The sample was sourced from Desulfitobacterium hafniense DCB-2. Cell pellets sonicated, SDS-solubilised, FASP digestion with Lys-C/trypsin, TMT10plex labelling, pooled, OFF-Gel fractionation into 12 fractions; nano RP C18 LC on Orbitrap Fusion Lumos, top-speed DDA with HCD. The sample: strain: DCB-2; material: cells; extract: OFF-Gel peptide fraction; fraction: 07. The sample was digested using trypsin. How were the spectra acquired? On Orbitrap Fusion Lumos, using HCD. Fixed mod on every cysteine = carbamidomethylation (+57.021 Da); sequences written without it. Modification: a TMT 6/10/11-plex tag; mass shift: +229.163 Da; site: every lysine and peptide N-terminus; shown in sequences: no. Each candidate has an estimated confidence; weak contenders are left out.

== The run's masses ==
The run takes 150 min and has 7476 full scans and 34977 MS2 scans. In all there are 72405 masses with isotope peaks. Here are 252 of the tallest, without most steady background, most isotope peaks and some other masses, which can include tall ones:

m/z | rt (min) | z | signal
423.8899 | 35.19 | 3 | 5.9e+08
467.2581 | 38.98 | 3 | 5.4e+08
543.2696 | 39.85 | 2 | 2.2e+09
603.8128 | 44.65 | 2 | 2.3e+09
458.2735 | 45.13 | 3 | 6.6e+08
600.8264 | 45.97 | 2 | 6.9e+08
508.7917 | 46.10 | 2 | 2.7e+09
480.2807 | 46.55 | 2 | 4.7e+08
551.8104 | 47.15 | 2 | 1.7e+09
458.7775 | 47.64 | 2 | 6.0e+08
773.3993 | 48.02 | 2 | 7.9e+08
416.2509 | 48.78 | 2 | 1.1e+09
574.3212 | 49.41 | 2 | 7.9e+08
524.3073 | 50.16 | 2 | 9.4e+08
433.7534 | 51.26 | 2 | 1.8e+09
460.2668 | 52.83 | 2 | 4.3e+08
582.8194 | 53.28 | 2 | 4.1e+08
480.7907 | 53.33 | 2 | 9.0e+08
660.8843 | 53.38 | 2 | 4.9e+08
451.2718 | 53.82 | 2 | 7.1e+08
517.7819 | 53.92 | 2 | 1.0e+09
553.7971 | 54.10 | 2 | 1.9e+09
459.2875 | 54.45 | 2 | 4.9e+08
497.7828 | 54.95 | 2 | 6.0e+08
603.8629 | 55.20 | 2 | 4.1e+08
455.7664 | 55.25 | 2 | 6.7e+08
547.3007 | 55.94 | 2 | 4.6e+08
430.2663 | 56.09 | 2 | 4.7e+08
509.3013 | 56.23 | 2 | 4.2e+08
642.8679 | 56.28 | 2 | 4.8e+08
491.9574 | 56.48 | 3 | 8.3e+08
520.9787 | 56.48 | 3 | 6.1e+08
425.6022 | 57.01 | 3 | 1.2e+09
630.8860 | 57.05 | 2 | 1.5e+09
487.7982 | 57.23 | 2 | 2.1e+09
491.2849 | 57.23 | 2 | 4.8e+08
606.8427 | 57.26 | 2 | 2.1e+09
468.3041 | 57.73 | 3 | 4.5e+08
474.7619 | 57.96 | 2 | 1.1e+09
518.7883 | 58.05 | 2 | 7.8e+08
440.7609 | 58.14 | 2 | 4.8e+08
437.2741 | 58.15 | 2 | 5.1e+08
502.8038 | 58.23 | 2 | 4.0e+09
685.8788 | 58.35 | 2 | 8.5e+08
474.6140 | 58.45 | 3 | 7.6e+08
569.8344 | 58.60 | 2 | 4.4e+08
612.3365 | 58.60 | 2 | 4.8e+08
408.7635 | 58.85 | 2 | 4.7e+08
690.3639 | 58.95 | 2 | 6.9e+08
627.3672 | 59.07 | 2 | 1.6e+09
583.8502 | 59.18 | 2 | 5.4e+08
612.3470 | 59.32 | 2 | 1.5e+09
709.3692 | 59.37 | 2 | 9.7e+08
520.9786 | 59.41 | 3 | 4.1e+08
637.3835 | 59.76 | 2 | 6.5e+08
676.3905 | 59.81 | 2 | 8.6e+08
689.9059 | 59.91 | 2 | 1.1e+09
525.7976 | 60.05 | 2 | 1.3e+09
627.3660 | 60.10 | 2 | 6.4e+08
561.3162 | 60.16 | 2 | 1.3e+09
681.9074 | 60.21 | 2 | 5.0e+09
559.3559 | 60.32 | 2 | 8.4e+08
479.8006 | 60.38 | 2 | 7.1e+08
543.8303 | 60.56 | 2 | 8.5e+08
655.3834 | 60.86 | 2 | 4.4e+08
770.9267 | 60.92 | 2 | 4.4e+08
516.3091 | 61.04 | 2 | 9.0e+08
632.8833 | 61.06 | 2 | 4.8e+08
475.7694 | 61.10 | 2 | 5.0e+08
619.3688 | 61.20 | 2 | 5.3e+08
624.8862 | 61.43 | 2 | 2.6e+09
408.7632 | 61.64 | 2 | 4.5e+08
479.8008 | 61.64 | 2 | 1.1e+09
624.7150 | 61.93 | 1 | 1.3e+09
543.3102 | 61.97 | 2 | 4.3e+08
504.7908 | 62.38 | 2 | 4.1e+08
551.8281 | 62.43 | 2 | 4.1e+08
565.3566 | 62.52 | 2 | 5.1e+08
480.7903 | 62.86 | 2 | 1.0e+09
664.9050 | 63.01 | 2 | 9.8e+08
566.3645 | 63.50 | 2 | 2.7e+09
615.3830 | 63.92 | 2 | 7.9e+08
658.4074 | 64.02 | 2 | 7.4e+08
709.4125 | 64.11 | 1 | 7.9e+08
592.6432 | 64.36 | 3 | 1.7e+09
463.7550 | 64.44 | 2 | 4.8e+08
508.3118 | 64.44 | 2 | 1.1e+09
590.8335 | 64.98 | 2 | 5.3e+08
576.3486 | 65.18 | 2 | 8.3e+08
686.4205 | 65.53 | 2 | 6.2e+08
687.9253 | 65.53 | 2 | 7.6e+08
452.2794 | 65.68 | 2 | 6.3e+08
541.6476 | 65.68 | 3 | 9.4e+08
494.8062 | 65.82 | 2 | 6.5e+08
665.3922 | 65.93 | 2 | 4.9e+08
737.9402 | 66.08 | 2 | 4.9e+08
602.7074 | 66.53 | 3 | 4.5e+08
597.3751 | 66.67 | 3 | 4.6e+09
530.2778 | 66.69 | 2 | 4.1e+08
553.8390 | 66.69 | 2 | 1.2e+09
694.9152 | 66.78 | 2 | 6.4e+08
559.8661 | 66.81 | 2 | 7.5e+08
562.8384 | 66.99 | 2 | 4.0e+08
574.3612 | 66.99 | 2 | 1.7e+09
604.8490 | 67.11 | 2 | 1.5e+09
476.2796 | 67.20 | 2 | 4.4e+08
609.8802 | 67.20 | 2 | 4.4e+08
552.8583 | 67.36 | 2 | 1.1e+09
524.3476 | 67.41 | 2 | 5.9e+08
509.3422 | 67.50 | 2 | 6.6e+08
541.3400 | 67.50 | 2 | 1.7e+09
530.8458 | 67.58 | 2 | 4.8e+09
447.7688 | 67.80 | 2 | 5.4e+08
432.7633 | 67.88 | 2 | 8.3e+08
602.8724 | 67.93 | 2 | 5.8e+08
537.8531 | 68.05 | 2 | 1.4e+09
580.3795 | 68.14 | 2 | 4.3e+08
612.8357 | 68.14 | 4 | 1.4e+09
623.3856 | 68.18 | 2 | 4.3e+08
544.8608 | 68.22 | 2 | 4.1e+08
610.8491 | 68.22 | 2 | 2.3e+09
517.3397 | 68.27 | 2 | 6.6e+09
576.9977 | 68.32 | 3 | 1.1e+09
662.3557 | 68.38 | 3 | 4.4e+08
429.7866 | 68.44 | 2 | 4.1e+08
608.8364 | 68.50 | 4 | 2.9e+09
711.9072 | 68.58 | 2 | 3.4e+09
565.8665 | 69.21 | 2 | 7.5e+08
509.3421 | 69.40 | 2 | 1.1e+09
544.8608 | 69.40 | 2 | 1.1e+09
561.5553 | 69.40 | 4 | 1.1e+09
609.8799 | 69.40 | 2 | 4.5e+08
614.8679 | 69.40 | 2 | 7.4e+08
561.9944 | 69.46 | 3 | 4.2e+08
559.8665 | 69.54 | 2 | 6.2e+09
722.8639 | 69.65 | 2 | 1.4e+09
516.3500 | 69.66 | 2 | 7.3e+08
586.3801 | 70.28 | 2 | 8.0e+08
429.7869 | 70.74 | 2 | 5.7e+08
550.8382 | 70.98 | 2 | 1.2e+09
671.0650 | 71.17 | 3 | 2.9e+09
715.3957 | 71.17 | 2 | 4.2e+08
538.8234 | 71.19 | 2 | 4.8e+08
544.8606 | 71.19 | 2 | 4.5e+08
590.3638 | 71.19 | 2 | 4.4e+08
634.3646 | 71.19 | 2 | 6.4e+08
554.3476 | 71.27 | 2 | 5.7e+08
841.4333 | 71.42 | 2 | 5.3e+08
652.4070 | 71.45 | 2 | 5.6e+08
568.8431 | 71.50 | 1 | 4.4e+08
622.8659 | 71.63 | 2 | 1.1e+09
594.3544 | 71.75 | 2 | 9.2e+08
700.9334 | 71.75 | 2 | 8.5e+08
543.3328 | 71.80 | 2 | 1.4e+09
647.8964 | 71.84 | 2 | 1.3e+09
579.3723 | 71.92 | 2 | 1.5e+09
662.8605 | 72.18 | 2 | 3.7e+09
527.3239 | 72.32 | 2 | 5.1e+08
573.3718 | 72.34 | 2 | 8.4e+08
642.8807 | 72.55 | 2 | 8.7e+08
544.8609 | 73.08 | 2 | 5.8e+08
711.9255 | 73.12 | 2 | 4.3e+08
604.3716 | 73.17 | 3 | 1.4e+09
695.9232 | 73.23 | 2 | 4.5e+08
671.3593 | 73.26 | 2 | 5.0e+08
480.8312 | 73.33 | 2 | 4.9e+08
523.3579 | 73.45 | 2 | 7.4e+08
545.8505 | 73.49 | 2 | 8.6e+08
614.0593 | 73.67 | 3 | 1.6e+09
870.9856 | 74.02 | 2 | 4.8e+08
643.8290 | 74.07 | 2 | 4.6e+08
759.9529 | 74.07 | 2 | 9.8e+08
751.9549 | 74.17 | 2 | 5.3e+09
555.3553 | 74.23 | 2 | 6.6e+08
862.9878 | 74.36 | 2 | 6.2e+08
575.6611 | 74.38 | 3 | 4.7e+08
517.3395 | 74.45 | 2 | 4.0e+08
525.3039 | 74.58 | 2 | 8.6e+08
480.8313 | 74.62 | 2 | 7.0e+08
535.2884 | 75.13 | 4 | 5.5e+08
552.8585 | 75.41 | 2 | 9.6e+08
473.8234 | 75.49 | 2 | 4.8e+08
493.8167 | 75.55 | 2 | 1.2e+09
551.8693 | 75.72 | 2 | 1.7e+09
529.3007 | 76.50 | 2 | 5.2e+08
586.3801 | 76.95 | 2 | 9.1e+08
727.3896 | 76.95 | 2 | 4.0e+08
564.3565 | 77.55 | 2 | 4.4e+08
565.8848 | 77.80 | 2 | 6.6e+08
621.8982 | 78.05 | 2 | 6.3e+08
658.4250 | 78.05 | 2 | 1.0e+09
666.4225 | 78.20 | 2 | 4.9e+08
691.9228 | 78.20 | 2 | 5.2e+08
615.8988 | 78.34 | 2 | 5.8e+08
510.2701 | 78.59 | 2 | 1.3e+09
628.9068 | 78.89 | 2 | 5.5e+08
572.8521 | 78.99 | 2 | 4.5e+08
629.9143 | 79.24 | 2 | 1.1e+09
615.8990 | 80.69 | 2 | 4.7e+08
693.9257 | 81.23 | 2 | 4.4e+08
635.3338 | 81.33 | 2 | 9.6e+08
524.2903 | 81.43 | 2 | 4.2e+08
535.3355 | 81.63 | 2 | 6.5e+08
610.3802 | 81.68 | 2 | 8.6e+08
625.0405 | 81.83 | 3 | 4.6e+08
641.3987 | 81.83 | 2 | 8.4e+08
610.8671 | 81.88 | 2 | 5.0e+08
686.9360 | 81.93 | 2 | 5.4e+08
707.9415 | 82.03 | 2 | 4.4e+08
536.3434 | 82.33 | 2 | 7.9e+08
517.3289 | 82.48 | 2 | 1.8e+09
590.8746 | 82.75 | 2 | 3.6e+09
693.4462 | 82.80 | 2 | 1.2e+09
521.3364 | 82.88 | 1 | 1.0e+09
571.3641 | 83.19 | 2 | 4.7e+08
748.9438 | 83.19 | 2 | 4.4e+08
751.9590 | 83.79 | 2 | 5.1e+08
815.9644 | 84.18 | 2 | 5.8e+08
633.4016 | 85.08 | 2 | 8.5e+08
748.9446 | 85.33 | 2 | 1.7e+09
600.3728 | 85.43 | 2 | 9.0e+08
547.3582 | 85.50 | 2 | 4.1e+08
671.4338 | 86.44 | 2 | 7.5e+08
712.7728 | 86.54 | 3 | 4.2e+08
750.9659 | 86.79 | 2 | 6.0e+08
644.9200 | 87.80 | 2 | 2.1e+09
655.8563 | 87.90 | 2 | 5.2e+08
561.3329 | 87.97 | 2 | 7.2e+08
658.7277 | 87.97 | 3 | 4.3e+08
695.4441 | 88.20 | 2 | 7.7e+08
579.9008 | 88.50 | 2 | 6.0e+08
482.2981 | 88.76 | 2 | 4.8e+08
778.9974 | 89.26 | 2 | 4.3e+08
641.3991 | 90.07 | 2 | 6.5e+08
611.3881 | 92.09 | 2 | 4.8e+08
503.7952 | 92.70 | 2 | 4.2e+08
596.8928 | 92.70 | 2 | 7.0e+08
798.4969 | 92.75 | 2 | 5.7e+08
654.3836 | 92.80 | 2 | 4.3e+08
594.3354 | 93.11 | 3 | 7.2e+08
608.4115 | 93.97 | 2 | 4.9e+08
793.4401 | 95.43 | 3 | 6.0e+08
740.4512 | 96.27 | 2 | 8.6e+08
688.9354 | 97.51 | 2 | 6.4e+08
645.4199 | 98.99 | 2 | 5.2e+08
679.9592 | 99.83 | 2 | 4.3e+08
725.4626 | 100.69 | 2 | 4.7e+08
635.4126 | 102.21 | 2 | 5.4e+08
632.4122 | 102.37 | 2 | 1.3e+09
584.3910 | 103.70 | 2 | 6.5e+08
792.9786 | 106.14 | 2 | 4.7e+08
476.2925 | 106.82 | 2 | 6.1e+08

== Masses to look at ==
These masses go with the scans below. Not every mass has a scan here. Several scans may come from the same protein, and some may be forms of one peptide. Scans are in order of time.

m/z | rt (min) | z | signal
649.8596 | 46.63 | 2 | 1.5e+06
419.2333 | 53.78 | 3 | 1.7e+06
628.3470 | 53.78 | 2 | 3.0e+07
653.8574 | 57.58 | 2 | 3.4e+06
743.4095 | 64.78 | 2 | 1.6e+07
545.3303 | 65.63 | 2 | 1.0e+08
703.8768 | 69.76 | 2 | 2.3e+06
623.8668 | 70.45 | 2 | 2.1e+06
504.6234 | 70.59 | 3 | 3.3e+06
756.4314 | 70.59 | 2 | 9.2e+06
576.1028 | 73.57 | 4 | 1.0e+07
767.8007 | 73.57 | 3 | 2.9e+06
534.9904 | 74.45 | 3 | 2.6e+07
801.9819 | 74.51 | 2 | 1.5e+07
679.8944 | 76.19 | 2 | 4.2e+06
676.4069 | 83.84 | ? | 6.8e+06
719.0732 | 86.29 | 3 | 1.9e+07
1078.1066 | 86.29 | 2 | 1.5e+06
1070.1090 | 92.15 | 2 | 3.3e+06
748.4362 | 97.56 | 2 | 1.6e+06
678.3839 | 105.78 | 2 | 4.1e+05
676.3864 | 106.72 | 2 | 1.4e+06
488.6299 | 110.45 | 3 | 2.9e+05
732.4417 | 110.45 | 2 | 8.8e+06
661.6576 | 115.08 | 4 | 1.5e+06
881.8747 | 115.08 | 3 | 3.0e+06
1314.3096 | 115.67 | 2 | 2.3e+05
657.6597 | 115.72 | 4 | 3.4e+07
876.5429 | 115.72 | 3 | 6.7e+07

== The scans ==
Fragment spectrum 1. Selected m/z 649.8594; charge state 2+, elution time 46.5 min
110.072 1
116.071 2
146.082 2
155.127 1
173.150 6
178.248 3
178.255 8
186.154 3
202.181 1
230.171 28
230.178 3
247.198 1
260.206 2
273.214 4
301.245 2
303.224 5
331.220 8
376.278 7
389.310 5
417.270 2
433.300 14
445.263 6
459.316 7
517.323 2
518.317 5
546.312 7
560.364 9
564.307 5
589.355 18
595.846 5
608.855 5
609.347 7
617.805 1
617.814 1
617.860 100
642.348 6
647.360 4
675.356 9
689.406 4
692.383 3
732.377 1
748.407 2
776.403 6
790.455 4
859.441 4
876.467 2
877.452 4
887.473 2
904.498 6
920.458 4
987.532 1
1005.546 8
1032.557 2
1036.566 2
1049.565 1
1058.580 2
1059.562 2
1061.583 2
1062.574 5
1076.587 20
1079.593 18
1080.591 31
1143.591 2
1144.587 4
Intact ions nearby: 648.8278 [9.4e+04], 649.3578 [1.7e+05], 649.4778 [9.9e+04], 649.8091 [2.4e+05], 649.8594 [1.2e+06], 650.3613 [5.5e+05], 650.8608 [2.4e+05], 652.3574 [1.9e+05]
What each peak is: 230.171 intact tag; 303.224 a1+; 331.220 b1+; 376.278 y1+; 417.270 a2+; 445.263 b2+; 459.316 y2-CH4SO+; 518.317 a3+; 546.312 b3+; 560.364 y3-CH4SO+; 617.860 prec-CH4SO++; 647.360 a4+; 675.356 b4+; 689.406 y4-CH4SO+; 748.407 a5+; 776.403 b5+; 790.455 y5-CH4SO+; 859.441 b6-CH4SO+; 904.498 y6-CH4SO+
Proposed peptide: TNTETM(+15.99)K
Estimated probability: 90%
Source protein: nitrite reductase (cytochrome; ammonia-forming) (Dhaf_4234, B8FUH1)

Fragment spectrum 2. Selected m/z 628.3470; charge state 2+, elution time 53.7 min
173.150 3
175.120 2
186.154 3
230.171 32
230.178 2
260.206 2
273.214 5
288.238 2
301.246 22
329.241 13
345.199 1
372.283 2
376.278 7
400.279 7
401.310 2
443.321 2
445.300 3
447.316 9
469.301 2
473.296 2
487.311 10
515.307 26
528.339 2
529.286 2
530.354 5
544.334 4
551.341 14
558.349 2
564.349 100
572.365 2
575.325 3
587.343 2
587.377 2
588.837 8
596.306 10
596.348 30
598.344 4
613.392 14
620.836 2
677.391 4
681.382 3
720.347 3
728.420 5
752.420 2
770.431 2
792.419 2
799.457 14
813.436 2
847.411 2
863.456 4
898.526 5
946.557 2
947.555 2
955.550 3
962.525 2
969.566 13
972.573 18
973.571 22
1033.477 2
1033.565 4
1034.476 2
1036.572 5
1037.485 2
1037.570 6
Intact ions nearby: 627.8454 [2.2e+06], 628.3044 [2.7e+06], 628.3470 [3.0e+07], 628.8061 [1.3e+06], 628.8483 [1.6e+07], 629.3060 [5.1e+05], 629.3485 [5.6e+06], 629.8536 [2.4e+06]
What each peak is: 230.171 intact tag; 301.246 a1+; 329.241 b1+; 372.283 a2+; 376.278 y1+; 400.279 b2+; 447.316 y2+; 487.311 a3+; 515.307 b3+; 530.354 y3-CH4SO+; 596.348 prec-CH4SO++; 598.344 b4-CH4SO+; 677.391 y4-CH4SO+; 792.419 y5-CH4SO+; 863.456 y6-CH4SO+
Proposed peptide: VADM(+15.99)M(+15.99)AK
Estimated probability: 99%
Source protein: nitrite reductase (cytochrome; ammonia-forming) (Dhaf_4234, B8FUH1)

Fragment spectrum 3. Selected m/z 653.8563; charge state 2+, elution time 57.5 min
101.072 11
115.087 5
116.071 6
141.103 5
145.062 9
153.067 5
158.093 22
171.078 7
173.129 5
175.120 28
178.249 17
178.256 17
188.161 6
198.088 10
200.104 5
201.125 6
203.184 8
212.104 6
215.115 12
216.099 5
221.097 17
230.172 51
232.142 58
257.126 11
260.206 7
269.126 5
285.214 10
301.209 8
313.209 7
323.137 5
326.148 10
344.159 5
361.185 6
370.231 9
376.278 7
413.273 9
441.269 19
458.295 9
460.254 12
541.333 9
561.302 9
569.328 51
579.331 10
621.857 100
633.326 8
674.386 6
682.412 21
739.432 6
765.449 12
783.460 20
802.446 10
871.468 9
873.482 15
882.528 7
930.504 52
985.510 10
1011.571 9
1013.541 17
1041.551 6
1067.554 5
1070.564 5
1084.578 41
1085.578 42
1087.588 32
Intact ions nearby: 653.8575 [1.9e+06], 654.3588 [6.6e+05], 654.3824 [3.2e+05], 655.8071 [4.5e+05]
What each peak is: 101.072 immonium Q; 158.093 y1-NH3+; 175.120 y1+; 215.115 y2-NH3+; 230.172 intact tag; 232.142 y2+; 257.126 internal GAQ; 344.159 y3-NH3+; 361.185 y3+; 370.231 b2-CH4SO+; 441.269 b3-CH4SO+; 460.254 y4+; 561.302 y5+; 569.328 b4-CH4SO+; 621.857 prec-CH4SO++; 633.326 b4+; 674.386 y6+; 682.412 b5-CH4SO+; 783.460 b6-CH4SO+; 802.446 y7+; 873.482 y8+; 882.528 b7-CH4SO+; 930.504 y9+; 1011.571 b8-CH4SO+
Proposed peptide: M(+15.99)GAQITVEGR
Estimated probability: 99%
Source protein: UDP-N-acetylglucosamine 1-carboxyvinyltransferase (murA, B8FT54)

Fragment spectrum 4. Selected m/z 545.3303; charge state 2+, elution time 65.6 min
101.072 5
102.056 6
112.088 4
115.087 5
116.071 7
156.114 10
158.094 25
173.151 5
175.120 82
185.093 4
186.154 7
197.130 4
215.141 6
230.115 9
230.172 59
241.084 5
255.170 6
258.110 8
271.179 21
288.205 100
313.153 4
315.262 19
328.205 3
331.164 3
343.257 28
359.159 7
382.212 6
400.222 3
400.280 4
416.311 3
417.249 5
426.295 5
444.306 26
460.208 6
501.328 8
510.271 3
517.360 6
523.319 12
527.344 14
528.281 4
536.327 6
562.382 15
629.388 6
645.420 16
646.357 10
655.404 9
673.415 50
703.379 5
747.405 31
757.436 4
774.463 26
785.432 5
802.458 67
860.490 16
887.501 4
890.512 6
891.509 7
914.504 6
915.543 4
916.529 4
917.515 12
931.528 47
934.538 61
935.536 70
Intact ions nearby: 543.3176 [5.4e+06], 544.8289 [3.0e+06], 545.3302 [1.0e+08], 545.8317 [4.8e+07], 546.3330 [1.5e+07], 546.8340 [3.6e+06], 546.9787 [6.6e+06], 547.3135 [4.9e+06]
What each peak is: 101.072 immonium Q; 102.056 immonium E; 112.088 immonium R-NH3; 158.094 y1-NH3+; 175.120 y1+; 230.115 internal TQ; 230.172 intact tag; 258.110 internal QE; 271.179 y2-NH3+; 288.205 y2+; 313.153 internal TTQ-H2O; 315.262 a1+; 331.164 internal TTQ; 343.257 b1+; 359.159 internal TQE; 400.222 y3-NH3+; 416.311 a2+; 417.249 y3+; 426.295 b2-H2O+; 444.306 b2+; 460.208 internal TTQE; 517.360 a3+; 527.344 b3-H2O+; 528.281 y4-NH3+; 536.327 prec-H2O++; 645.420 a4+; 646.357 y5+; 655.404 b4-H2O+; 673.415 b4+; 747.405 y6+; 774.463 a5+; 785.432 b5-NH3+; 802.458 b5+; 915.543 b6+
Proposed peptide: LTTQELR
Estimated probability: 60%
Source protein: nitrite reductase (cytochrome; ammonia-forming) (Dhaf_4234, B8FUH1), if the peptide is right

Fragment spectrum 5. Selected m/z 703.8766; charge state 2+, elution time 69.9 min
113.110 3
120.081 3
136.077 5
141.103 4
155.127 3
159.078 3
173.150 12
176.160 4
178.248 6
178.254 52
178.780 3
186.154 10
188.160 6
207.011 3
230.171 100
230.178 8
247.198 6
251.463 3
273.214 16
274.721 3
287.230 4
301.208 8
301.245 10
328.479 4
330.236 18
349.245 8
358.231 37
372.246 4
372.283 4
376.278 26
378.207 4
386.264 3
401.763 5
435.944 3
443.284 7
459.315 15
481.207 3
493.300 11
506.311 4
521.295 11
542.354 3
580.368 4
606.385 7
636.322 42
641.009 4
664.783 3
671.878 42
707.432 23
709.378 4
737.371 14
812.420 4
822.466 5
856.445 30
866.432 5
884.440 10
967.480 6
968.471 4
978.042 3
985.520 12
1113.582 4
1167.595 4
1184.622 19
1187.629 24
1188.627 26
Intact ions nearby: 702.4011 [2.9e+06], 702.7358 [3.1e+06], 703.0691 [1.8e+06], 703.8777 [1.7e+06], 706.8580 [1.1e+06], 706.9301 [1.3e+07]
What each peak is: 120.081 immonium F; 136.077 immonium Y; 230.171 intact tag; 330.236 a1+; 358.231 b1+; 376.278 y1+; 459.315 y2-CH4SO+; 493.300 a2+; 521.295 b2+; 606.385 y3-CH4SO+; 636.322 b3+; 671.878 prec-CH4SO++; 707.432 y4-CH4SO+; 709.378 a4+; 737.371 b4+; 822.466 y5-CH4SO+; 856.445 a5+; 866.432 b5-H2O+; 884.440 b5+; 967.480 b6-CH4SO+; 985.520 y6-CH4SO+
Proposed peptide: QYDTFM(+15.99)K
Estimated probability: 99%
Source protein: nitrite reductase (cytochrome; ammonia-forming) (Dhaf_4234, B8FUH1)

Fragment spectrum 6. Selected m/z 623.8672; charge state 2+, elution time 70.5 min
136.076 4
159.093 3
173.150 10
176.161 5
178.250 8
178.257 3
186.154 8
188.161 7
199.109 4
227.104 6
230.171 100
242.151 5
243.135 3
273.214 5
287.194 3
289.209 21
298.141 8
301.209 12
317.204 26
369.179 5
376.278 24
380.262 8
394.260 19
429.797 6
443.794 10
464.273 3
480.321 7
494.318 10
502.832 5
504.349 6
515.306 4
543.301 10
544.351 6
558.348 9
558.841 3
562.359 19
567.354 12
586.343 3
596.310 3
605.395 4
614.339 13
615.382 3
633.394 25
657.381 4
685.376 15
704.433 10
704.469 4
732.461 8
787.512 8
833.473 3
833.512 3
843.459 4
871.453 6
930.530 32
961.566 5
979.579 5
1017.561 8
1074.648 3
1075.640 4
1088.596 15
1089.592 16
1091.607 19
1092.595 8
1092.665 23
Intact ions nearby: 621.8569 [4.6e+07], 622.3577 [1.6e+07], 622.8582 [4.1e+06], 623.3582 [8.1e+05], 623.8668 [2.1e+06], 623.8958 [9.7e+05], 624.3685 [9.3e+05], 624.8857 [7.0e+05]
What each peak is: 159.093 immonium W; 230.171 intact tag; 289.209 a1+; 298.141 internal PEA; 317.204 b1+; 369.179 internal PEAA; 376.278 y1+; 515.306 a3+; 543.301 b3+; 544.351 y2-H2O+; 562.359 y2+; 586.343 a4+; 614.339 b4+; 615.382 y3-H2O+; 633.394 y3+; 657.381 a5+; 685.376 b5+; 704.433 y4+; 833.473 y5+; 843.459 a6+; 871.453 b6+; 930.530 y6+
Proposed peptide: SPEAAWK
Estimated probability: 99%
Source protein: TIGR02678 family protein (Dhaf_2034, B8FRF6)

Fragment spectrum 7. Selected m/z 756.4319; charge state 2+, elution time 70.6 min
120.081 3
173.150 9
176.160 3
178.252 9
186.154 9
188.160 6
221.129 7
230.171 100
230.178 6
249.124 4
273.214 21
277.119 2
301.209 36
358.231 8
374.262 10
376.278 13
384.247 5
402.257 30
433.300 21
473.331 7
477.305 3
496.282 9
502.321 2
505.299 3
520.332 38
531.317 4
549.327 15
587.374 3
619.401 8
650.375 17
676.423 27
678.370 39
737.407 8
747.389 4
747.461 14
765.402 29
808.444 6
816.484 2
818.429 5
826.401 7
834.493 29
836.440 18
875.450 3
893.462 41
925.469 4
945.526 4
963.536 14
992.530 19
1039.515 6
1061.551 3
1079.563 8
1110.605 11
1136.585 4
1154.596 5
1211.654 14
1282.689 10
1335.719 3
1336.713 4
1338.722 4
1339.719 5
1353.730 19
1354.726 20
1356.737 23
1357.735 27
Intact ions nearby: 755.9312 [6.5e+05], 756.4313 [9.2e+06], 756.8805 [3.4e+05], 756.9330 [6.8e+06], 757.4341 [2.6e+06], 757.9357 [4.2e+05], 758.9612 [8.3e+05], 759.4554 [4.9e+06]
What each peak is: 120.081 immonium F; 221.129 internal TF-CO; 230.171 intact tag; 249.124 internal TF; 273.214 a1+; 277.119 internal FE; 301.209 b1+; 374.262 a2+; 376.278 y1+; 384.247 b2-H2O+; 402.257 b2+; 433.300 y2+; 502.321 y3-H2O+; 520.332 y3+; 531.317 b3-H2O+; 549.327 b3+; 619.401 y4+; 650.375 a4+; 676.423 y5+; 678.370 b4+; 737.407 a5+; 747.389 b5-H2O+; 747.461 y6+; 765.402 b5+; 808.444 a6+; 816.484 y7-H2O+; 818.429 b6-H2O+; 834.493 y7+; 836.440 b6+; 875.450 b7-H2O+; 893.462 b7+; 945.526 y8-H2O+; 963.536 y8+; 992.530 b8+; 1061.551 b9-H2O+; 1079.563 b9+; 1110.605 y9+; 1136.585 b10+; 1211.654 y10+
Proposed peptide: ATFESAGVSGK
Estimated probability: 99%
Source protein: Nicotinate-nucleotide--dimethylbenzimidazole phosphoribosyltransferase (cobT, B8G2F3)

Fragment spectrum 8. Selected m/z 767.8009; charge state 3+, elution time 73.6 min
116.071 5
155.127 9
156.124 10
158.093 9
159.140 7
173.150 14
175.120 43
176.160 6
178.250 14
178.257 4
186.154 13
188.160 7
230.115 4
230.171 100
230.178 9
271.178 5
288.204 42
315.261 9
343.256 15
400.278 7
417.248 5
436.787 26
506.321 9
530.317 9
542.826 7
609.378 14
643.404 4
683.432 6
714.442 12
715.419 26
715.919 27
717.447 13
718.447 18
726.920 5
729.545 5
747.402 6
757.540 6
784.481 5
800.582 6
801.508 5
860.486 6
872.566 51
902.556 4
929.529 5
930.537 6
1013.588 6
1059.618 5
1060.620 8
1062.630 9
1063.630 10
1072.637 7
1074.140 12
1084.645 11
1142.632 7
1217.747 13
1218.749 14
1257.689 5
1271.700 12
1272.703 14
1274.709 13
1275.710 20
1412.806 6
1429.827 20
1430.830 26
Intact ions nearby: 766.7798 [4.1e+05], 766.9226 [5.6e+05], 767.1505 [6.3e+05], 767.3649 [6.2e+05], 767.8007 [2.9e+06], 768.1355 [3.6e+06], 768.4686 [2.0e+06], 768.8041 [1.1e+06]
What each peak is: 158.093 y1-NH3+; 175.120 y1+; 230.171 intact tag; 271.178 y2-NH3+; 288.204 y2+; 315.261 a1+; 343.256 b1+; 400.278 b2+; 417.248 y3+; 436.787 b4++; 530.317 internal GKD; 542.826 b6++; 609.378 y8++; 683.432 internal PDKL; 715.419 y10++; 715.919 y10++ isotope; 729.545 a3+; 747.402 y6+; 757.540 b3+; 784.481 internal PDKLT; 860.486 y7+; 872.566 b4+; 1084.645 b6+; 1217.747 y8+; 1218.749 y8+ isotope; 1412.806 y10-NH3+; 1429.827 y10+; 1430.830 y10+ isotope
Proposed peptide: LGKDPDKLTTQELR
Estimated probability: 99%
Source protein: nitrite reductase (cytochrome; ammonia-forming) (Dhaf_4234, B8FUH1)

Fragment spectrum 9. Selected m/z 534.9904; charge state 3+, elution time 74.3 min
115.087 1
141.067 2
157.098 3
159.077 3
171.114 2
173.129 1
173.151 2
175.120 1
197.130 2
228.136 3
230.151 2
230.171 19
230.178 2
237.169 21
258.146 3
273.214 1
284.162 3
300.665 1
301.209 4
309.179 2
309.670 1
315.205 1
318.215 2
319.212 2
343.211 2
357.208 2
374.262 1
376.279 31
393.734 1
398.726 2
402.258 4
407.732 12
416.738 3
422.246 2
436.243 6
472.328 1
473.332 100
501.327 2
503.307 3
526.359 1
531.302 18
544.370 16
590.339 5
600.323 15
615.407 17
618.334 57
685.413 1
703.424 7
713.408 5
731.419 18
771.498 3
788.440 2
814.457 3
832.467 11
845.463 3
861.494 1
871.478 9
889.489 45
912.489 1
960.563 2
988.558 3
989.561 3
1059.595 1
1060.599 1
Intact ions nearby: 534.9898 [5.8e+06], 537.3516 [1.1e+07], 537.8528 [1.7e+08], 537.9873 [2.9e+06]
What each peak is: 141.067 internal TG-H2O; 157.098 internal GV; 159.077 internal TG; 171.114 internal VA; 228.136 internal GVA; 230.171 intact tag; 237.169 y2++; 258.146 internal TGV; 273.214 a1+; 301.209 b1+; 374.262 a2+; 376.279 y1+; 402.258 b2+; 473.332 y2+; 503.307 a3+; 526.359 y3-H2O+; 531.302 b3+; 544.370 y3+; 590.339 a4+; 600.323 b4-H2O+; 615.407 y4+; 618.334 b4+; 703.424 a5+; 713.408 b5-H2O+; 731.419 b5+; 771.498 y6+; 814.457 b6-H2O+; 832.467 b6+; 861.494 a7+; 871.478 b7-H2O+; 889.489 b7+; 960.563 a8+; 988.558 b8+; 989.561 b8+ isotope; 1059.595 b9+; 1060.599 b9+ isotope
Proposed peptide: ATESITGVAAPK
Estimated probability: 99%
Source protein: nitrite reductase (cytochrome; ammonia-forming) (Dhaf_4234, B8FUH1)

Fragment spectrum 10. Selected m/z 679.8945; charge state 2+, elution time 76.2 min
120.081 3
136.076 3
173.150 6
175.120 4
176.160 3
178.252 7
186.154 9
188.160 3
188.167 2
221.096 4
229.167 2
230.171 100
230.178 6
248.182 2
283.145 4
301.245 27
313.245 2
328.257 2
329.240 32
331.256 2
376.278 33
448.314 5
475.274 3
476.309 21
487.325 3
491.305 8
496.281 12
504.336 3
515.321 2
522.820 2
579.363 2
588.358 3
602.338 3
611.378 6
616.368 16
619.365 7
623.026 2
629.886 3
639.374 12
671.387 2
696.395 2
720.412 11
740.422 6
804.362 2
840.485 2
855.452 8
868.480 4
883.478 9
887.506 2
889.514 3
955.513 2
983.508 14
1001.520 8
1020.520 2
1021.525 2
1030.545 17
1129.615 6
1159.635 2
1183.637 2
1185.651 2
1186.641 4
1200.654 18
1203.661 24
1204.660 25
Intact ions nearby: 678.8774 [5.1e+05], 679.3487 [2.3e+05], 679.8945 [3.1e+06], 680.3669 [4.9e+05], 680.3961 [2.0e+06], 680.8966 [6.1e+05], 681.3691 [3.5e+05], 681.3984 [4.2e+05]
What each peak is: 120.081 immonium F; 136.076 immonium Y; 230.171 intact tag; 301.245 a1+; 329.240 b1+; 376.278 y1+; 448.314 a2+; 476.309 b2+; 491.305 y2+; 602.338 y3-NH3+; 611.378 a3+; 619.365 y3+; 639.374 b3+; 720.412 y4+; 740.422 b4+; 840.485 a5+; 868.480 b5+; 883.478 y5+; 955.513 a6+; 983.508 b6+; 1030.545 y6+
Proposed peptide: VFYTQDK
Estimated probability: 99%
Source protein: nitrite reductase (cytochrome; ammonia-forming) (Dhaf_4234, B8FUH1)

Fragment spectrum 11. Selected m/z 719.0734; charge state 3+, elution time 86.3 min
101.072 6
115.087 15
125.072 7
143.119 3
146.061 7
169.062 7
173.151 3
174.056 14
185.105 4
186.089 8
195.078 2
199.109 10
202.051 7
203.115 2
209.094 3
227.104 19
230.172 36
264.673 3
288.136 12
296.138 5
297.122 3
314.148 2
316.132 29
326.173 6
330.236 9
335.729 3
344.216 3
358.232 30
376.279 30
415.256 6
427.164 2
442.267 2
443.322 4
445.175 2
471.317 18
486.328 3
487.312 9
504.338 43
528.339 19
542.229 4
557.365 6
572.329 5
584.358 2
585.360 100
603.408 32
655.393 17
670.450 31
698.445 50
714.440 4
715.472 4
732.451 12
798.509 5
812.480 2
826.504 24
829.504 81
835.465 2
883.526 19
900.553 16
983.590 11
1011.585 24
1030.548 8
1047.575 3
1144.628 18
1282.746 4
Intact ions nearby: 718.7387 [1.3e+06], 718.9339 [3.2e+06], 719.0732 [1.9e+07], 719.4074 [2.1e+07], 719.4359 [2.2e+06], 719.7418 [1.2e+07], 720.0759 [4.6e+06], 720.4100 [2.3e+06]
What each peak is: 101.072 immonium Q; 186.089 internal QG; 199.109 internal PE-CO; 209.094 internal PE-H2O; 227.104 internal PE; 230.172 intact tag; 288.136 internal PW(+31.99)-CO; 314.148 internal QGQ; 316.132 internal PW(+31.99); 326.173 internal PEV; 330.236 a1+; 358.232 b1+; 376.279 y1+; 415.256 y5++; 427.164 internal W(+31.99)PE-H2O; 443.322 a2+; 445.175 internal W(+31.99)PE; 471.317 b2+; 486.328 y2-H2O+; 487.312 y2-NH3+; 504.338 y2+; 528.339 b3+; 542.229 internal PW(+31.99)PE; 557.365 a4+; 585.360 b4+; 603.408 y3+; 670.450 a5+; 698.445 b5+; 714.440 y4-H2O+; 732.451 y4+; 798.509 a6+; 812.480 y5-NH3+; 826.504 b6+; 829.504 y5+; 883.526 b7+; 983.590 a8+; 1011.585 b8+; 1030.548 y6-NH3+; 1047.575 y6+; 1144.628 y7+
Proposed peptide: QLGGIQGQPW(+31.99)PEVQK
Estimated probability: 90%
Source protein: Nicotinate-nucleotide--dimethylbenzimidazole phosphoribosyltransferase (cobT, B8G2F3)

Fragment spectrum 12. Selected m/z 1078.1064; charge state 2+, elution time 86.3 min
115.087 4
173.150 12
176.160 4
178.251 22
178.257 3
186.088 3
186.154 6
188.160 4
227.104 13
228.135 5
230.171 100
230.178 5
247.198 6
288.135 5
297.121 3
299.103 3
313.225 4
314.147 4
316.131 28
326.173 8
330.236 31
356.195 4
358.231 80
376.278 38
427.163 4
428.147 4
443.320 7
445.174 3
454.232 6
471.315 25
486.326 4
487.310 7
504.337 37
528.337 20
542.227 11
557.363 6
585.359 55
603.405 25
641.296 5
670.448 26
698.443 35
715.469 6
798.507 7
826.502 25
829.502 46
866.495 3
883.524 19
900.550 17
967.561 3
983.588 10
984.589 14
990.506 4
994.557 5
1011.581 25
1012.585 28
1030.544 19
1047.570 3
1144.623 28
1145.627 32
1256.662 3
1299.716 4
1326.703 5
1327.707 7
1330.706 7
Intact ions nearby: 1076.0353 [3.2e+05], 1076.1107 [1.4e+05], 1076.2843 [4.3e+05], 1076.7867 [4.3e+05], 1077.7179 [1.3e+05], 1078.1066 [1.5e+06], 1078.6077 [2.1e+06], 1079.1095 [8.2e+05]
Same neutral mass as scan 11, at another charge and at about the same time. The peaks in common include scan 11's b7+, b8+, y1+, y2+, y3+, y5+, y6+ and y7+.
What each peak is: 186.088 internal QG; 227.104 internal PE; 228.135 internal VQ; 230.171 intact tag; 288.135 internal PW(+31.99)-CO; 314.147 internal QGQ; 316.131 internal PW(+31.99); 326.173 internal PEV; 330.236 a1+; 356.195 internal GGIQ; 358.231 b1+; 376.278 y1+; 427.163 internal W(+31.99)PE-H2O; 443.320 a2+; 445.174 internal W(+31.99)PE; 454.232 internal PEVQ; 471.315 b2+; 486.326 y2-H2O+; 487.310 y2-NH3+; 504.337 y2+; 528.337 b3+; 542.227 internal PW(+31.99)PE; 557.363 a4+; 585.359 b4+; 603.405 y3+; 641.296 internal PW(+31.99)PEV; 670.448 a5+; 698.443 b5+; 798.507 a6+; 826.502 b6+; 829.502 y5+; 866.495 b7-NH3+; 883.524 b7+; 983.588 a8+; 994.557 b8-NH3+; 1011.581 b8+; 1012.585 b8+ isotope; 1030.544 y6-NH3+; 1047.570 y6+; 1144.623 y7+; 1145.627 y7+ isotope; 1326.703 b10+; 1327.707 b10+ isotope
Proposed peptide: QLGGIQGQPW(+31.99)PEVQK
Estimated probability: 90%
Source protein: Nicotinate-nucleotide--dimethylbenzimidazole phosphoribosyltransferase (cobT, B8G2F3)

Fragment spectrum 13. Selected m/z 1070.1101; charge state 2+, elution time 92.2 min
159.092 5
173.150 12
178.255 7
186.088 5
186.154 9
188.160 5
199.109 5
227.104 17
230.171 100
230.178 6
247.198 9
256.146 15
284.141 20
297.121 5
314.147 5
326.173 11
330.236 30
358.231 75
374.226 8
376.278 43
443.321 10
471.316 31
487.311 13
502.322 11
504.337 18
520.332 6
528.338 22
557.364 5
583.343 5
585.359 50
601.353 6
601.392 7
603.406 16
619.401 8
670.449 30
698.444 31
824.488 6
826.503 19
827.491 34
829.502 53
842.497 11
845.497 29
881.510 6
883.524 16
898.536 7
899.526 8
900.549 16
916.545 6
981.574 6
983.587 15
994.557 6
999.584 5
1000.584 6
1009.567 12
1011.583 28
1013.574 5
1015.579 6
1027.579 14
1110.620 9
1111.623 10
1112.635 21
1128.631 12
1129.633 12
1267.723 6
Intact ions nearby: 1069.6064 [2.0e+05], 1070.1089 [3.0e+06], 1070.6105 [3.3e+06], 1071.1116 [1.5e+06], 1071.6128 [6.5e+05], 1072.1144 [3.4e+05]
Against scan 12, the neutral mass is about 15.99 Da lighter. Shared peaks include that scan's b5+, b6+, b7+, b8+, y1+, y2+, y3+ and y5+. Moved by the same mass: scan 12's y7+ to 1128.631.
What each peak is: 159.092 immonium W; 186.088 internal QG; 199.109 internal PE-CO; 227.104 internal PE; 230.171 intact tag; 256.146 internal WP-CO; 284.141 internal WP; 314.147 internal QGQ; 326.173 internal PEV; 330.236 a1+; 358.231 b1+; 376.278 y1+; 443.321 a2+; 471.316 b2+; 487.311 y2-NH3+; 504.337 y2+; 528.338 b3+; 557.364 a4+; 585.359 b4+; 603.406 y3+; 670.449 a5+; 698.444 b5+; 826.503 b6+; 829.502 y5+; 883.524 b7+; 983.587 a8+; 994.557 b8-NH3+; 1011.583 b8+; 1015.579 y6+; 1110.620 y7-H2O+; 1111.623 y7-H2O+ isotope; 1128.631 y7+; 1129.633 y7+ isotope
Proposed peptide: QLGGIQGQP(+15.99)WPEVQK
Estimated probability: 60%
Other candidates: QLGGIQGQPW(+15.99)PEVQK (10%)
Same sequence; the site is what is uncertain.
Source protein: Nicotinate-nucleotide--dimethylbenzimidazole phosphoribosyltransferase (cobT, B8G2F3), if the peptide is right

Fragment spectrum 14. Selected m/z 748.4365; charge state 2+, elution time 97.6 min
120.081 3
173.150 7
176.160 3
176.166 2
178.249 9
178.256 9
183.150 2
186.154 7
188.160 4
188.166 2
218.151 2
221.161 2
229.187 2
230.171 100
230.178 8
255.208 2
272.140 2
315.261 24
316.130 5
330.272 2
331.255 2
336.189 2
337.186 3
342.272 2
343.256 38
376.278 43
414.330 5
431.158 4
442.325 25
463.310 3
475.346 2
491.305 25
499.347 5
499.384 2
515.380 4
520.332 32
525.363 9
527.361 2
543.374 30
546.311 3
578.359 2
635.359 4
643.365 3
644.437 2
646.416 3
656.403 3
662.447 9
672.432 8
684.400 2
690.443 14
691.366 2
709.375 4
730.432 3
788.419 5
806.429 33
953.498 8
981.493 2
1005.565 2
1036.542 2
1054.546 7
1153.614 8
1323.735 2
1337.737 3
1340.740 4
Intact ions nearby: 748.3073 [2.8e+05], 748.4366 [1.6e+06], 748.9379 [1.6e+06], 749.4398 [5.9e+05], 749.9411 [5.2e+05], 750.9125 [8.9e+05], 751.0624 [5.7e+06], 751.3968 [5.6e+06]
What each peak is: 120.081 immonium F; 230.171 intact tag; 315.261 a1+; 316.130 internal PW(+31.99); 343.256 b1+; 376.278 y1+; 414.330 a2+; 431.158 internal PW(+31.99)D; 442.325 b2+; 491.305 y2+; 515.380 a3+; 525.363 b3-H2O+; 543.374 b3+; 662.447 a4+; 672.432 b4-H2O+; 690.443 b4+; 691.366 y3-H2O+; 709.375 y3+; 788.419 y4-H2O+; 806.429 y4+; 953.498 y5+; 1005.565 b6+; 1036.542 y6-H2O+; 1054.546 y6+; 1153.614 y7+
Proposed peptide: IVTFPW(+31.99)DK
Estimated probability: 90%
Source protein: nitrite reductase (cytochrome; ammonia-forming) (Dhaf_4234, B8FUH1)

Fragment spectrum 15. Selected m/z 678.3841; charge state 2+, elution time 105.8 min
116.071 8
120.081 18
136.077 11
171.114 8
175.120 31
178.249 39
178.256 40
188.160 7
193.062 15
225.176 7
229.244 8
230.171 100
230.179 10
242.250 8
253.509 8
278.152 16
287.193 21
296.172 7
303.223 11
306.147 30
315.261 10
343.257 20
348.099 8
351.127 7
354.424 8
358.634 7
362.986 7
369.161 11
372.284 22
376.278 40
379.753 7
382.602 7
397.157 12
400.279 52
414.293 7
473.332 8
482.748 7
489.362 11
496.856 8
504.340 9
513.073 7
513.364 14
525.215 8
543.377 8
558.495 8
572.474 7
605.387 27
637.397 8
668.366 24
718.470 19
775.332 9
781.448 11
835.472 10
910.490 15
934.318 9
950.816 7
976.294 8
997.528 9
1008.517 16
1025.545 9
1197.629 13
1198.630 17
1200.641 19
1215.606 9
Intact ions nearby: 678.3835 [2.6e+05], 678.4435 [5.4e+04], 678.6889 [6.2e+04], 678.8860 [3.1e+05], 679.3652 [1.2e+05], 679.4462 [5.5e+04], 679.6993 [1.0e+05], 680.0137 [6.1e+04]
What each peak is: 120.081 immonium F; 175.120 y1+; 230.171 intact tag; 303.223 a1+; 668.366 b3+; 781.448 b4+; 835.472 y7+; 910.490 b5+; 997.528 b6+; 1008.517 y8-NH3+; 1025.545 y8+
Proposed peptide: TW(+3.99)FLESALR
Estimated probability: 90%
Source protein: TIGR02678 family protein (Dhaf_2034, B8FRF6)

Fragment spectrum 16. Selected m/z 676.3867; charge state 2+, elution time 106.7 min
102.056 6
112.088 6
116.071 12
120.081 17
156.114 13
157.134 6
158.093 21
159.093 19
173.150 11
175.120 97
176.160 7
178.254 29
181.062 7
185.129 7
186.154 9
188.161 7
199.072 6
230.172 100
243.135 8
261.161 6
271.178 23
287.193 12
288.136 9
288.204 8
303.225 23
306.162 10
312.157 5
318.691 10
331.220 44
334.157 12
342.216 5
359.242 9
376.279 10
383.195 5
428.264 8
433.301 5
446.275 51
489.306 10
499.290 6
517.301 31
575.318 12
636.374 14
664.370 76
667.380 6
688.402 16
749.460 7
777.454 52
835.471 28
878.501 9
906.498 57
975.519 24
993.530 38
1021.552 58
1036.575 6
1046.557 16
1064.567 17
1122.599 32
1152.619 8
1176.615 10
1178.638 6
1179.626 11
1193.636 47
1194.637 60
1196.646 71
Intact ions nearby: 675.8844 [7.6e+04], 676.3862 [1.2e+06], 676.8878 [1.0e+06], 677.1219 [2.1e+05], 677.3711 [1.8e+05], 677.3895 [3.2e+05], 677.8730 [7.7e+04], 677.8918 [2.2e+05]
Compared with scan 15, the neutral mass is about 3.99 Da lighter. Shared peaks include that scan's y1+ and y7+. Moved by the same mass: that scan's b3+ to 664.370, b4+ to 777.454, b5+ to 906.498, b6+ to 993.530, y8+ to 1021.552.
What each peak is: 102.056 immonium E; 112.088 immonium R-NH3; 120.081 immonium F; 157.134 internal AL-CO; 158.093 y1-NH3+; 159.093 immonium W; 175.120 y1+; 185.129 internal AL; 230.172 intact tag; 243.135 internal LE; 261.161 internal FL; 271.178 y2-NH3+; 288.204 y2+; 303.225 a1+; 306.162 internal WF-CO; 331.220 b1+; 334.157 internal WF; 342.216 y3-NH3+; 359.242 y3+; 428.264 y4-H2O+; 446.275 y4+; 489.306 a2+; 499.290 b2-H2O+; 517.301 b2+; 575.318 y5+; 636.374 a3+; 664.370 b3+; 667.380 prec-H2O++; 688.402 y6+; 749.460 a4+; 777.454 b4+; 835.471 y7+; 878.501 a5+; 906.498 b5+; 975.519 b6-H2O+; 993.530 b6+; 1021.552 y8+; 1036.575 a7+; 1046.557 b7-H2O+; 1064.567 b7+
Proposed peptide: TWFLESALR
Estimated probability: 99%
Source protein: TIGR02678 family protein (Dhaf_2034, B8FRF6)

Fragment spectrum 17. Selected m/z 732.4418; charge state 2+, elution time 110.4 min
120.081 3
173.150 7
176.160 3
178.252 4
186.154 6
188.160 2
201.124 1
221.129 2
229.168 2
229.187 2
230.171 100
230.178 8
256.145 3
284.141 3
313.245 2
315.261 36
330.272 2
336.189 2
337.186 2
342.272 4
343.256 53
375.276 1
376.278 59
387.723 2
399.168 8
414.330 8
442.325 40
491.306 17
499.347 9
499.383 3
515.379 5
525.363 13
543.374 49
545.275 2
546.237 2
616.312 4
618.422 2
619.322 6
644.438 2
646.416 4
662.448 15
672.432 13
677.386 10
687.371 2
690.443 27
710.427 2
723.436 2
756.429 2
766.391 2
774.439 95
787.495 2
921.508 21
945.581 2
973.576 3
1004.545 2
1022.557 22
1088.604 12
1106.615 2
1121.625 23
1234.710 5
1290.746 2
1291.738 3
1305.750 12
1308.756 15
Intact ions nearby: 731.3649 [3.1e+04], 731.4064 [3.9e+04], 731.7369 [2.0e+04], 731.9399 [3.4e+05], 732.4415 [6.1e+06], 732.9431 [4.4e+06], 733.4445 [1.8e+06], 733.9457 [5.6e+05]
Against scan 14, this peptide measures about 31.99 Da lighter. Recurring here: scan 14's b1+, b2+, b3+, b4+, y1+ and y2+. Moved by the same mass: scan 14's b6+ to 973.576, y3+ to 677.386, y4+ to 774.439, y5+ to 921.508, y6+ to 1022.557.
What each peak is: 120.081 immonium F; 201.124 internal VT; 230.171 intact tag; 256.145 internal PW-CO; 284.141 internal PW; 315.261 a1+; 343.256 b1+; 376.278 y1+; 387.723 y4++; 399.168 internal PWD; 414.330 a2+; 442.325 b2+; 491.306 y2+; 515.379 a3+; 525.363 b3-H2O+; 543.374 b3+; 546.237 internal FPWD; 662.448 a4+; 672.432 b4-H2O+; 677.386 y3+; 690.443 b4+; 723.436 prec-H2O++; 756.429 y4-H2O+; 774.439 y4+; 787.495 b5+; 921.508 y5+; 945.581 a6+; 973.576 b6+; 1004.545 y6-H2O+; 1022.557 y6+; 1088.604 b7+; 1121.625 y7+
Proposed peptide: IVTFPWDK
Estimated probability: 99%
Source protein: nitrite reductase (cytochrome; ammonia-forming) (Dhaf_4234, B8FUH1)

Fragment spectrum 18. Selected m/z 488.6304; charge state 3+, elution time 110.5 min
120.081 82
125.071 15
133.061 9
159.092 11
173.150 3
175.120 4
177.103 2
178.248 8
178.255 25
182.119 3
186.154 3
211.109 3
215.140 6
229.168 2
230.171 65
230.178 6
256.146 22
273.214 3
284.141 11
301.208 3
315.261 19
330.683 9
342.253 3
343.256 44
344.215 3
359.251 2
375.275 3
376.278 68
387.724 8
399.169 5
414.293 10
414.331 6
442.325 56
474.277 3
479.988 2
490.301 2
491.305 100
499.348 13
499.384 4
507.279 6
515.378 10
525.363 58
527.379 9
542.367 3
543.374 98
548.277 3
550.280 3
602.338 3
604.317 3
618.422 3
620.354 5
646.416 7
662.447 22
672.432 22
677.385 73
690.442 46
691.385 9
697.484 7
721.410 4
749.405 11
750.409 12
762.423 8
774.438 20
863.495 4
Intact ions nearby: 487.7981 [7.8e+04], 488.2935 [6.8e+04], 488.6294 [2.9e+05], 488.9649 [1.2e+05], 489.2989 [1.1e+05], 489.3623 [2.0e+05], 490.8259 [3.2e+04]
The same neutral mass as scan 17, at another charge and at about the same time. The peaks in common include that scan's b2+, b3+, b4+, y1+, y2+, y3+, y4+ and y4++.
What each peak is: 120.081 immonium F; 159.092 immonium W; 230.171 intact tag; 256.146 internal PW-CO; 284.141 internal PW; 315.261 a1+; 330.683 y3-NH3++; 343.256 b1+; 359.251 y1-NH3+; 376.278 y1+; 387.724 y4++; 399.169 internal PWD; 414.331 a2+; 442.325 b2+; 474.277 y2-NH3+; 491.305 y2+; 515.378 a3+; 525.363 b3-H2O+; 543.374 b3+; 662.447 a4+; 672.432 b4-H2O+; 677.385 y3+; 690.442 b4+; 774.438 y4+
Proposed peptide: IVTFPWDK
Estimated probability: 99%
Source protein: nitrite reductase (cytochrome; ammonia-forming) (Dhaf_4234, B8FUH1)

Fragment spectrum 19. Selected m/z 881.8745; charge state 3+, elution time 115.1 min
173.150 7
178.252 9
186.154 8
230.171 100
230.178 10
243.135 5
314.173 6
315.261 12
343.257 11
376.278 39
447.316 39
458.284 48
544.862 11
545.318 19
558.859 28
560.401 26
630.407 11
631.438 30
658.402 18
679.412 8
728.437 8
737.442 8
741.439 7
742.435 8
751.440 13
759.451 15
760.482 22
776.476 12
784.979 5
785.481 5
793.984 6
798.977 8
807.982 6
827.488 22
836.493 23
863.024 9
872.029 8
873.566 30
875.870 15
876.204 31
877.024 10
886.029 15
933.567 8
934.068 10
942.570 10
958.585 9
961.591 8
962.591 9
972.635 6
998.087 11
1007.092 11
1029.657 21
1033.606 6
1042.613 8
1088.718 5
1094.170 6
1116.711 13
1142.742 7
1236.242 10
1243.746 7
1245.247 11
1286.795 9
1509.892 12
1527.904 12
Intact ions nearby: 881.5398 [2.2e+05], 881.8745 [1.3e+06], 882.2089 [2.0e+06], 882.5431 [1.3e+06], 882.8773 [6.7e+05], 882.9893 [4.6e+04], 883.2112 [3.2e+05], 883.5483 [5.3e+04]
What each peak is: 230.171 intact tag; 243.135 internal LE; 314.173 internal LEA; 315.261 a1+; 343.257 b1+; 376.278 y1+; 447.316 y2+; 458.284 b2+; 545.318 b3+; 558.859 b6++; 560.401 y3+; 630.407 a4+; 631.438 y4+; 658.402 b4+; 679.412 b8++; 741.439 b5-H2O+; 742.435 b10-H2O++; 751.440 b10++; 759.451 b5+; 760.482 y5+; 798.977 b11-H2O++; 807.982 b11++; 827.488 b12-H2O++; 836.493 b12++; 873.566 y6+; 875.870 prec-H2O+++; 876.204 prec-NH3+++; 877.024 b13-H2O++; 886.029 b13++; 933.567 b14-H2O++; 934.068 b14-H2O++ isotope; 942.570 b14++; 972.635 y7+; 998.087 b15-H2O++; 1007.092 b15++; 1029.657 y8+; 1033.606 b16-H2O++; 1042.613 b16++; 1088.718 a6+; 1116.711 b6+; 1142.742 y9+; 1286.795 y11+; 1509.892 y13-H2O+; 1527.904 y13+
Proposed peptide: LDSLTKP(+15.99)QGSLGVLEALAK
Estimated probability: 75%
Source protein: Nicotinate-nucleotide--dimethylbenzimidazole phosphoribosyltransferase (cobT, B8G2F3), if the peptide is right

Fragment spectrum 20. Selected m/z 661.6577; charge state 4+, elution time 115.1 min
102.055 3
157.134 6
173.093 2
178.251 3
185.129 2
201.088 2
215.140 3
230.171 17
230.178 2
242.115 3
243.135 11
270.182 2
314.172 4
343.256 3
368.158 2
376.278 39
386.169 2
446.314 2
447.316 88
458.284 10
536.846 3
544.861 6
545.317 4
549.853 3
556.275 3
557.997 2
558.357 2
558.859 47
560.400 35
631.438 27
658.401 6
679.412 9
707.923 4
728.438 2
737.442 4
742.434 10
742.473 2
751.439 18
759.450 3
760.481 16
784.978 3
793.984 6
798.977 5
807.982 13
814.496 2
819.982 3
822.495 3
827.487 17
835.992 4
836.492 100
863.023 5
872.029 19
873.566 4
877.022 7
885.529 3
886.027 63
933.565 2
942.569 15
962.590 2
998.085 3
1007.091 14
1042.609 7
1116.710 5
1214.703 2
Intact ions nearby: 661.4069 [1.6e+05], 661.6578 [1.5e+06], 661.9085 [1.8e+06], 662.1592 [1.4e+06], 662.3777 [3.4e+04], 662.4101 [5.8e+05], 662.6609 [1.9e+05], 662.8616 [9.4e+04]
What each peak is: 102.055 immonium E; 157.134 internal AL-CO; 173.093 internal EA-CO; 185.129 internal AL; 201.088 internal EA; 215.140 internal LT; 230.171 intact tag; 242.115 internal P(+15.99)Q; 243.135 internal LE; 270.182 internal LGV; 314.172 internal LEA; 343.256 b1+; 376.278 y1+; 386.169 internal P(+15.99)QGS; 447.316 y2+; 458.284 b2+; 545.317 b3+; 549.853 b6-H2O++; 556.275 internal P(+15.99)QGSLG; 558.859 b6++; 560.400 y3+; 631.438 y4+; 658.401 b4+; 679.412 b8++; 707.923 b9++; 742.434 b10-H2O++; 742.473 y5-H2O+; 751.439 b10++; 759.450 b5+; 760.481 y5+; 798.977 b11-H2O++; 807.982 b11++; 827.487 b12-H2O++; 836.492 b12++; 873.566 y6+; 877.022 b13-H2O++; 886.027 b13++; 933.565 b14-H2O++; 942.569 b14++; 998.085 b15-H2O++; 1007.091 b15++; 1042.609 b16++; 1116.710 b6+
Proposed peptide: LDSLTKP(+15.99)QGSLGVLEALAK
Estimated probability: 65%
Source protein: Nicotinate-nucleotide--dimethylbenzimidazole phosphoribosyltransferase (cobT, B8G2F3), if the peptide is right

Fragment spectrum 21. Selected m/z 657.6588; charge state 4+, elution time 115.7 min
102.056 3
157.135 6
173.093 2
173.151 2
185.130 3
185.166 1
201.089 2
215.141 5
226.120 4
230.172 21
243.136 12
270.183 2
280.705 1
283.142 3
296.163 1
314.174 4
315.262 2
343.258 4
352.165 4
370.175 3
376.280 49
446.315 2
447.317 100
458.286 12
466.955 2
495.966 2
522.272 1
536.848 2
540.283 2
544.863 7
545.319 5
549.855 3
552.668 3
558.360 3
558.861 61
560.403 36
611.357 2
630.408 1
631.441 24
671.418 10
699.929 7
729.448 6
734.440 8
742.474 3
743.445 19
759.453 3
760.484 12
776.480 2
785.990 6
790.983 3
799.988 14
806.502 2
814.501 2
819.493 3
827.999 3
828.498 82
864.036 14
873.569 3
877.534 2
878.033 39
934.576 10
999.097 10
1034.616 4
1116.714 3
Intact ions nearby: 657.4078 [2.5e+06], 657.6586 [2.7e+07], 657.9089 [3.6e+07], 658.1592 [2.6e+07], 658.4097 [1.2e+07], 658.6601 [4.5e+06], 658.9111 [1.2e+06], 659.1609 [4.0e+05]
What each peak is: 102.056 immonium E; 157.135 internal AL-CO; 173.093 internal EA-CO; 185.130 internal AL; 201.089 internal EA; 215.141 internal LT; 226.120 internal PQ; 230.172 intact tag; 243.136 internal LE; 270.183 internal LGV; 280.705 y3++; 283.142 internal PQG; 296.163 internal LEA-H2O; 314.174 internal LEA; 315.262 a1+; 343.258 b1+; 370.175 internal PQGS; 376.280 y1+; 447.317 y2+; 458.286 b2+; 540.283 internal PQGSLG; 545.319 b3+; 549.855 b6-H2O++; 558.861 b6++; 560.403 y3+; 631.441 y4+; 671.418 b8++; 699.929 b9++; 734.440 b10-H2O++; 742.474 y5-H2O+; 743.445 b10++; 759.453 b5+; 760.484 y5+; 790.983 b11-H2O++; 799.988 b11++; 819.493 b12-H2O++; 828.498 b12++; 873.569 y6+; 878.033 b13++; 934.576 b14++; 999.097 b15++; 1034.616 b16++; 1116.714 b6+
Proposed peptide: LDSLTKPQGSLGVLEALAK
Estimated probability: 99%
Source protein: Nicotinate-nucleotide--dimethylbenzimidazole phosphoribosyltransferase (cobT, B8G2F3)

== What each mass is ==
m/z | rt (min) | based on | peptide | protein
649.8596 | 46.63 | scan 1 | TNTETM(+15.99)K | nitrite reductase (cytochrome; ammonia-forming) (B8FUH1)
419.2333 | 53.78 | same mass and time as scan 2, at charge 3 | VADM(+15.99)M(+15.99)AK | nitrite reductase (cytochrome; ammonia-forming) (B8FUH1)
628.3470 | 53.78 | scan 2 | VADM(+15.99)M(+15.99)AK | nitrite reductase (cytochrome; ammonia-forming) (B8FUH1)
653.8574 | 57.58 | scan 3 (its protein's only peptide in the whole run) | M(+15.99)GAQITVEGR | murA (rests on one peptide)
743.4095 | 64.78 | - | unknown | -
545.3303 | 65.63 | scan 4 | LTTQELR (uncertain) | nitrite reductase (cytochrome; ammonia-forming) (B8FUH1), if the peptide is right
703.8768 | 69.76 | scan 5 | QYDTFM(+15.99)K | nitrite reductase (cytochrome; ammonia-forming) (B8FUH1)
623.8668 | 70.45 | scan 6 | SPEAAWK | TIGR02678 family protein (B8FRF6)
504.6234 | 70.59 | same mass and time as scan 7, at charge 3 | ATFESAGVSGK | cobT
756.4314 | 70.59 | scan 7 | ATFESAGVSGK | cobT
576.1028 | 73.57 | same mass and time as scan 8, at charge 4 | LGKDPDKLTTQELR | nitrite reductase (cytochrome; ammonia-forming) (B8FUH1)
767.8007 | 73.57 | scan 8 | LGKDPDKLTTQELR | nitrite reductase (cytochrome; ammonia-forming) (B8FUH1)
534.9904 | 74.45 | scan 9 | ATESITGVAAPK | nitrite reductase (cytochrome; ammonia-forming) (B8FUH1)
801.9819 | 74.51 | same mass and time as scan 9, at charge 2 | ATESITGVAAPK | nitrite reductase (cytochrome; ammonia-forming) (B8FUH1)
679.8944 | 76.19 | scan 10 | VFYTQDK | nitrite reductase (cytochrome; ammonia-forming) (B8FUH1)
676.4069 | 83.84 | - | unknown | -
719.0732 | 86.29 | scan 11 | QLGGIQGQPW(+31.99)PEVQK | cobT
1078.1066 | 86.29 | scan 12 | QLGGIQGQPW(+31.99)PEVQK | cobT
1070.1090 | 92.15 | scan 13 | QLGGIQGQP(+15.99)WPEVQK (uncertain) | cobT, if the peptide is right
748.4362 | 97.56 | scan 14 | IVTFPW(+31.99)DK | nitrite reductase (cytochrome; ammonia-forming) (B8FUH1)
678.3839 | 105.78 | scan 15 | TW(+3.99)FLESALR | TIGR02678 family protein (B8FRF6)
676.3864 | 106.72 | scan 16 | TWFLESALR | TIGR02678 family protein (B8FRF6)
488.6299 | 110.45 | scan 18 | IVTFPWDK | nitrite reductase (cytochrome; ammonia-forming) (B8FUH1)
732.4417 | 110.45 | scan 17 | IVTFPWDK | nitrite reductase (cytochrome; ammonia-forming) (B8FUH1)
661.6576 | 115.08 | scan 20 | LDSLTKP(+15.99)QGSLGVLEALAK (uncertain) | cobT, if the peptide is right
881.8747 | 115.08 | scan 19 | LDSLTKP(+15.99)QGSLGVLEALAK (uncertain) | cobT, if the peptide is right
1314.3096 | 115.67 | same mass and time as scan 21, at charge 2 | LDSLTKPQGSLGVLEALAK | cobT
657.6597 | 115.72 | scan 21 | LDSLTKPQGSLGVLEALAK | cobT
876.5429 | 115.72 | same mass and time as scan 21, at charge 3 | LDSLTKPQGSLGVLEALAK | cobT

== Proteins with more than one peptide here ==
- Scans 1, 2, 5, 8, 9, 10, 14, 17 and 18: 7 peptides of nitrite reductase (cytochrome; ammonia-forming) (Dhaf_4234, B8FUH1). These scans cover residues 41-47, 175-188, 207-214, 311-324, 398-409 and 417-423 of its 434 residues. Scan 4 may belong here too.
- Scans 6, 15 and 16: 2 peptides of TIGR02678 family protein (Dhaf_2034, B8FRF6). These scans cover residues 212-220 and 339-345 of its 384 residues.
- Scans 7, 11, 12 and 21: 3 peptides of Nicotinate-nucleotide--dimethylbenzimidazole phosphoribosyltransferase (cobT, B8G2F3). These scans cover residues 44-77 and 357-367 of its 368 residues. Scans 13, 19 and 20 may belong here too.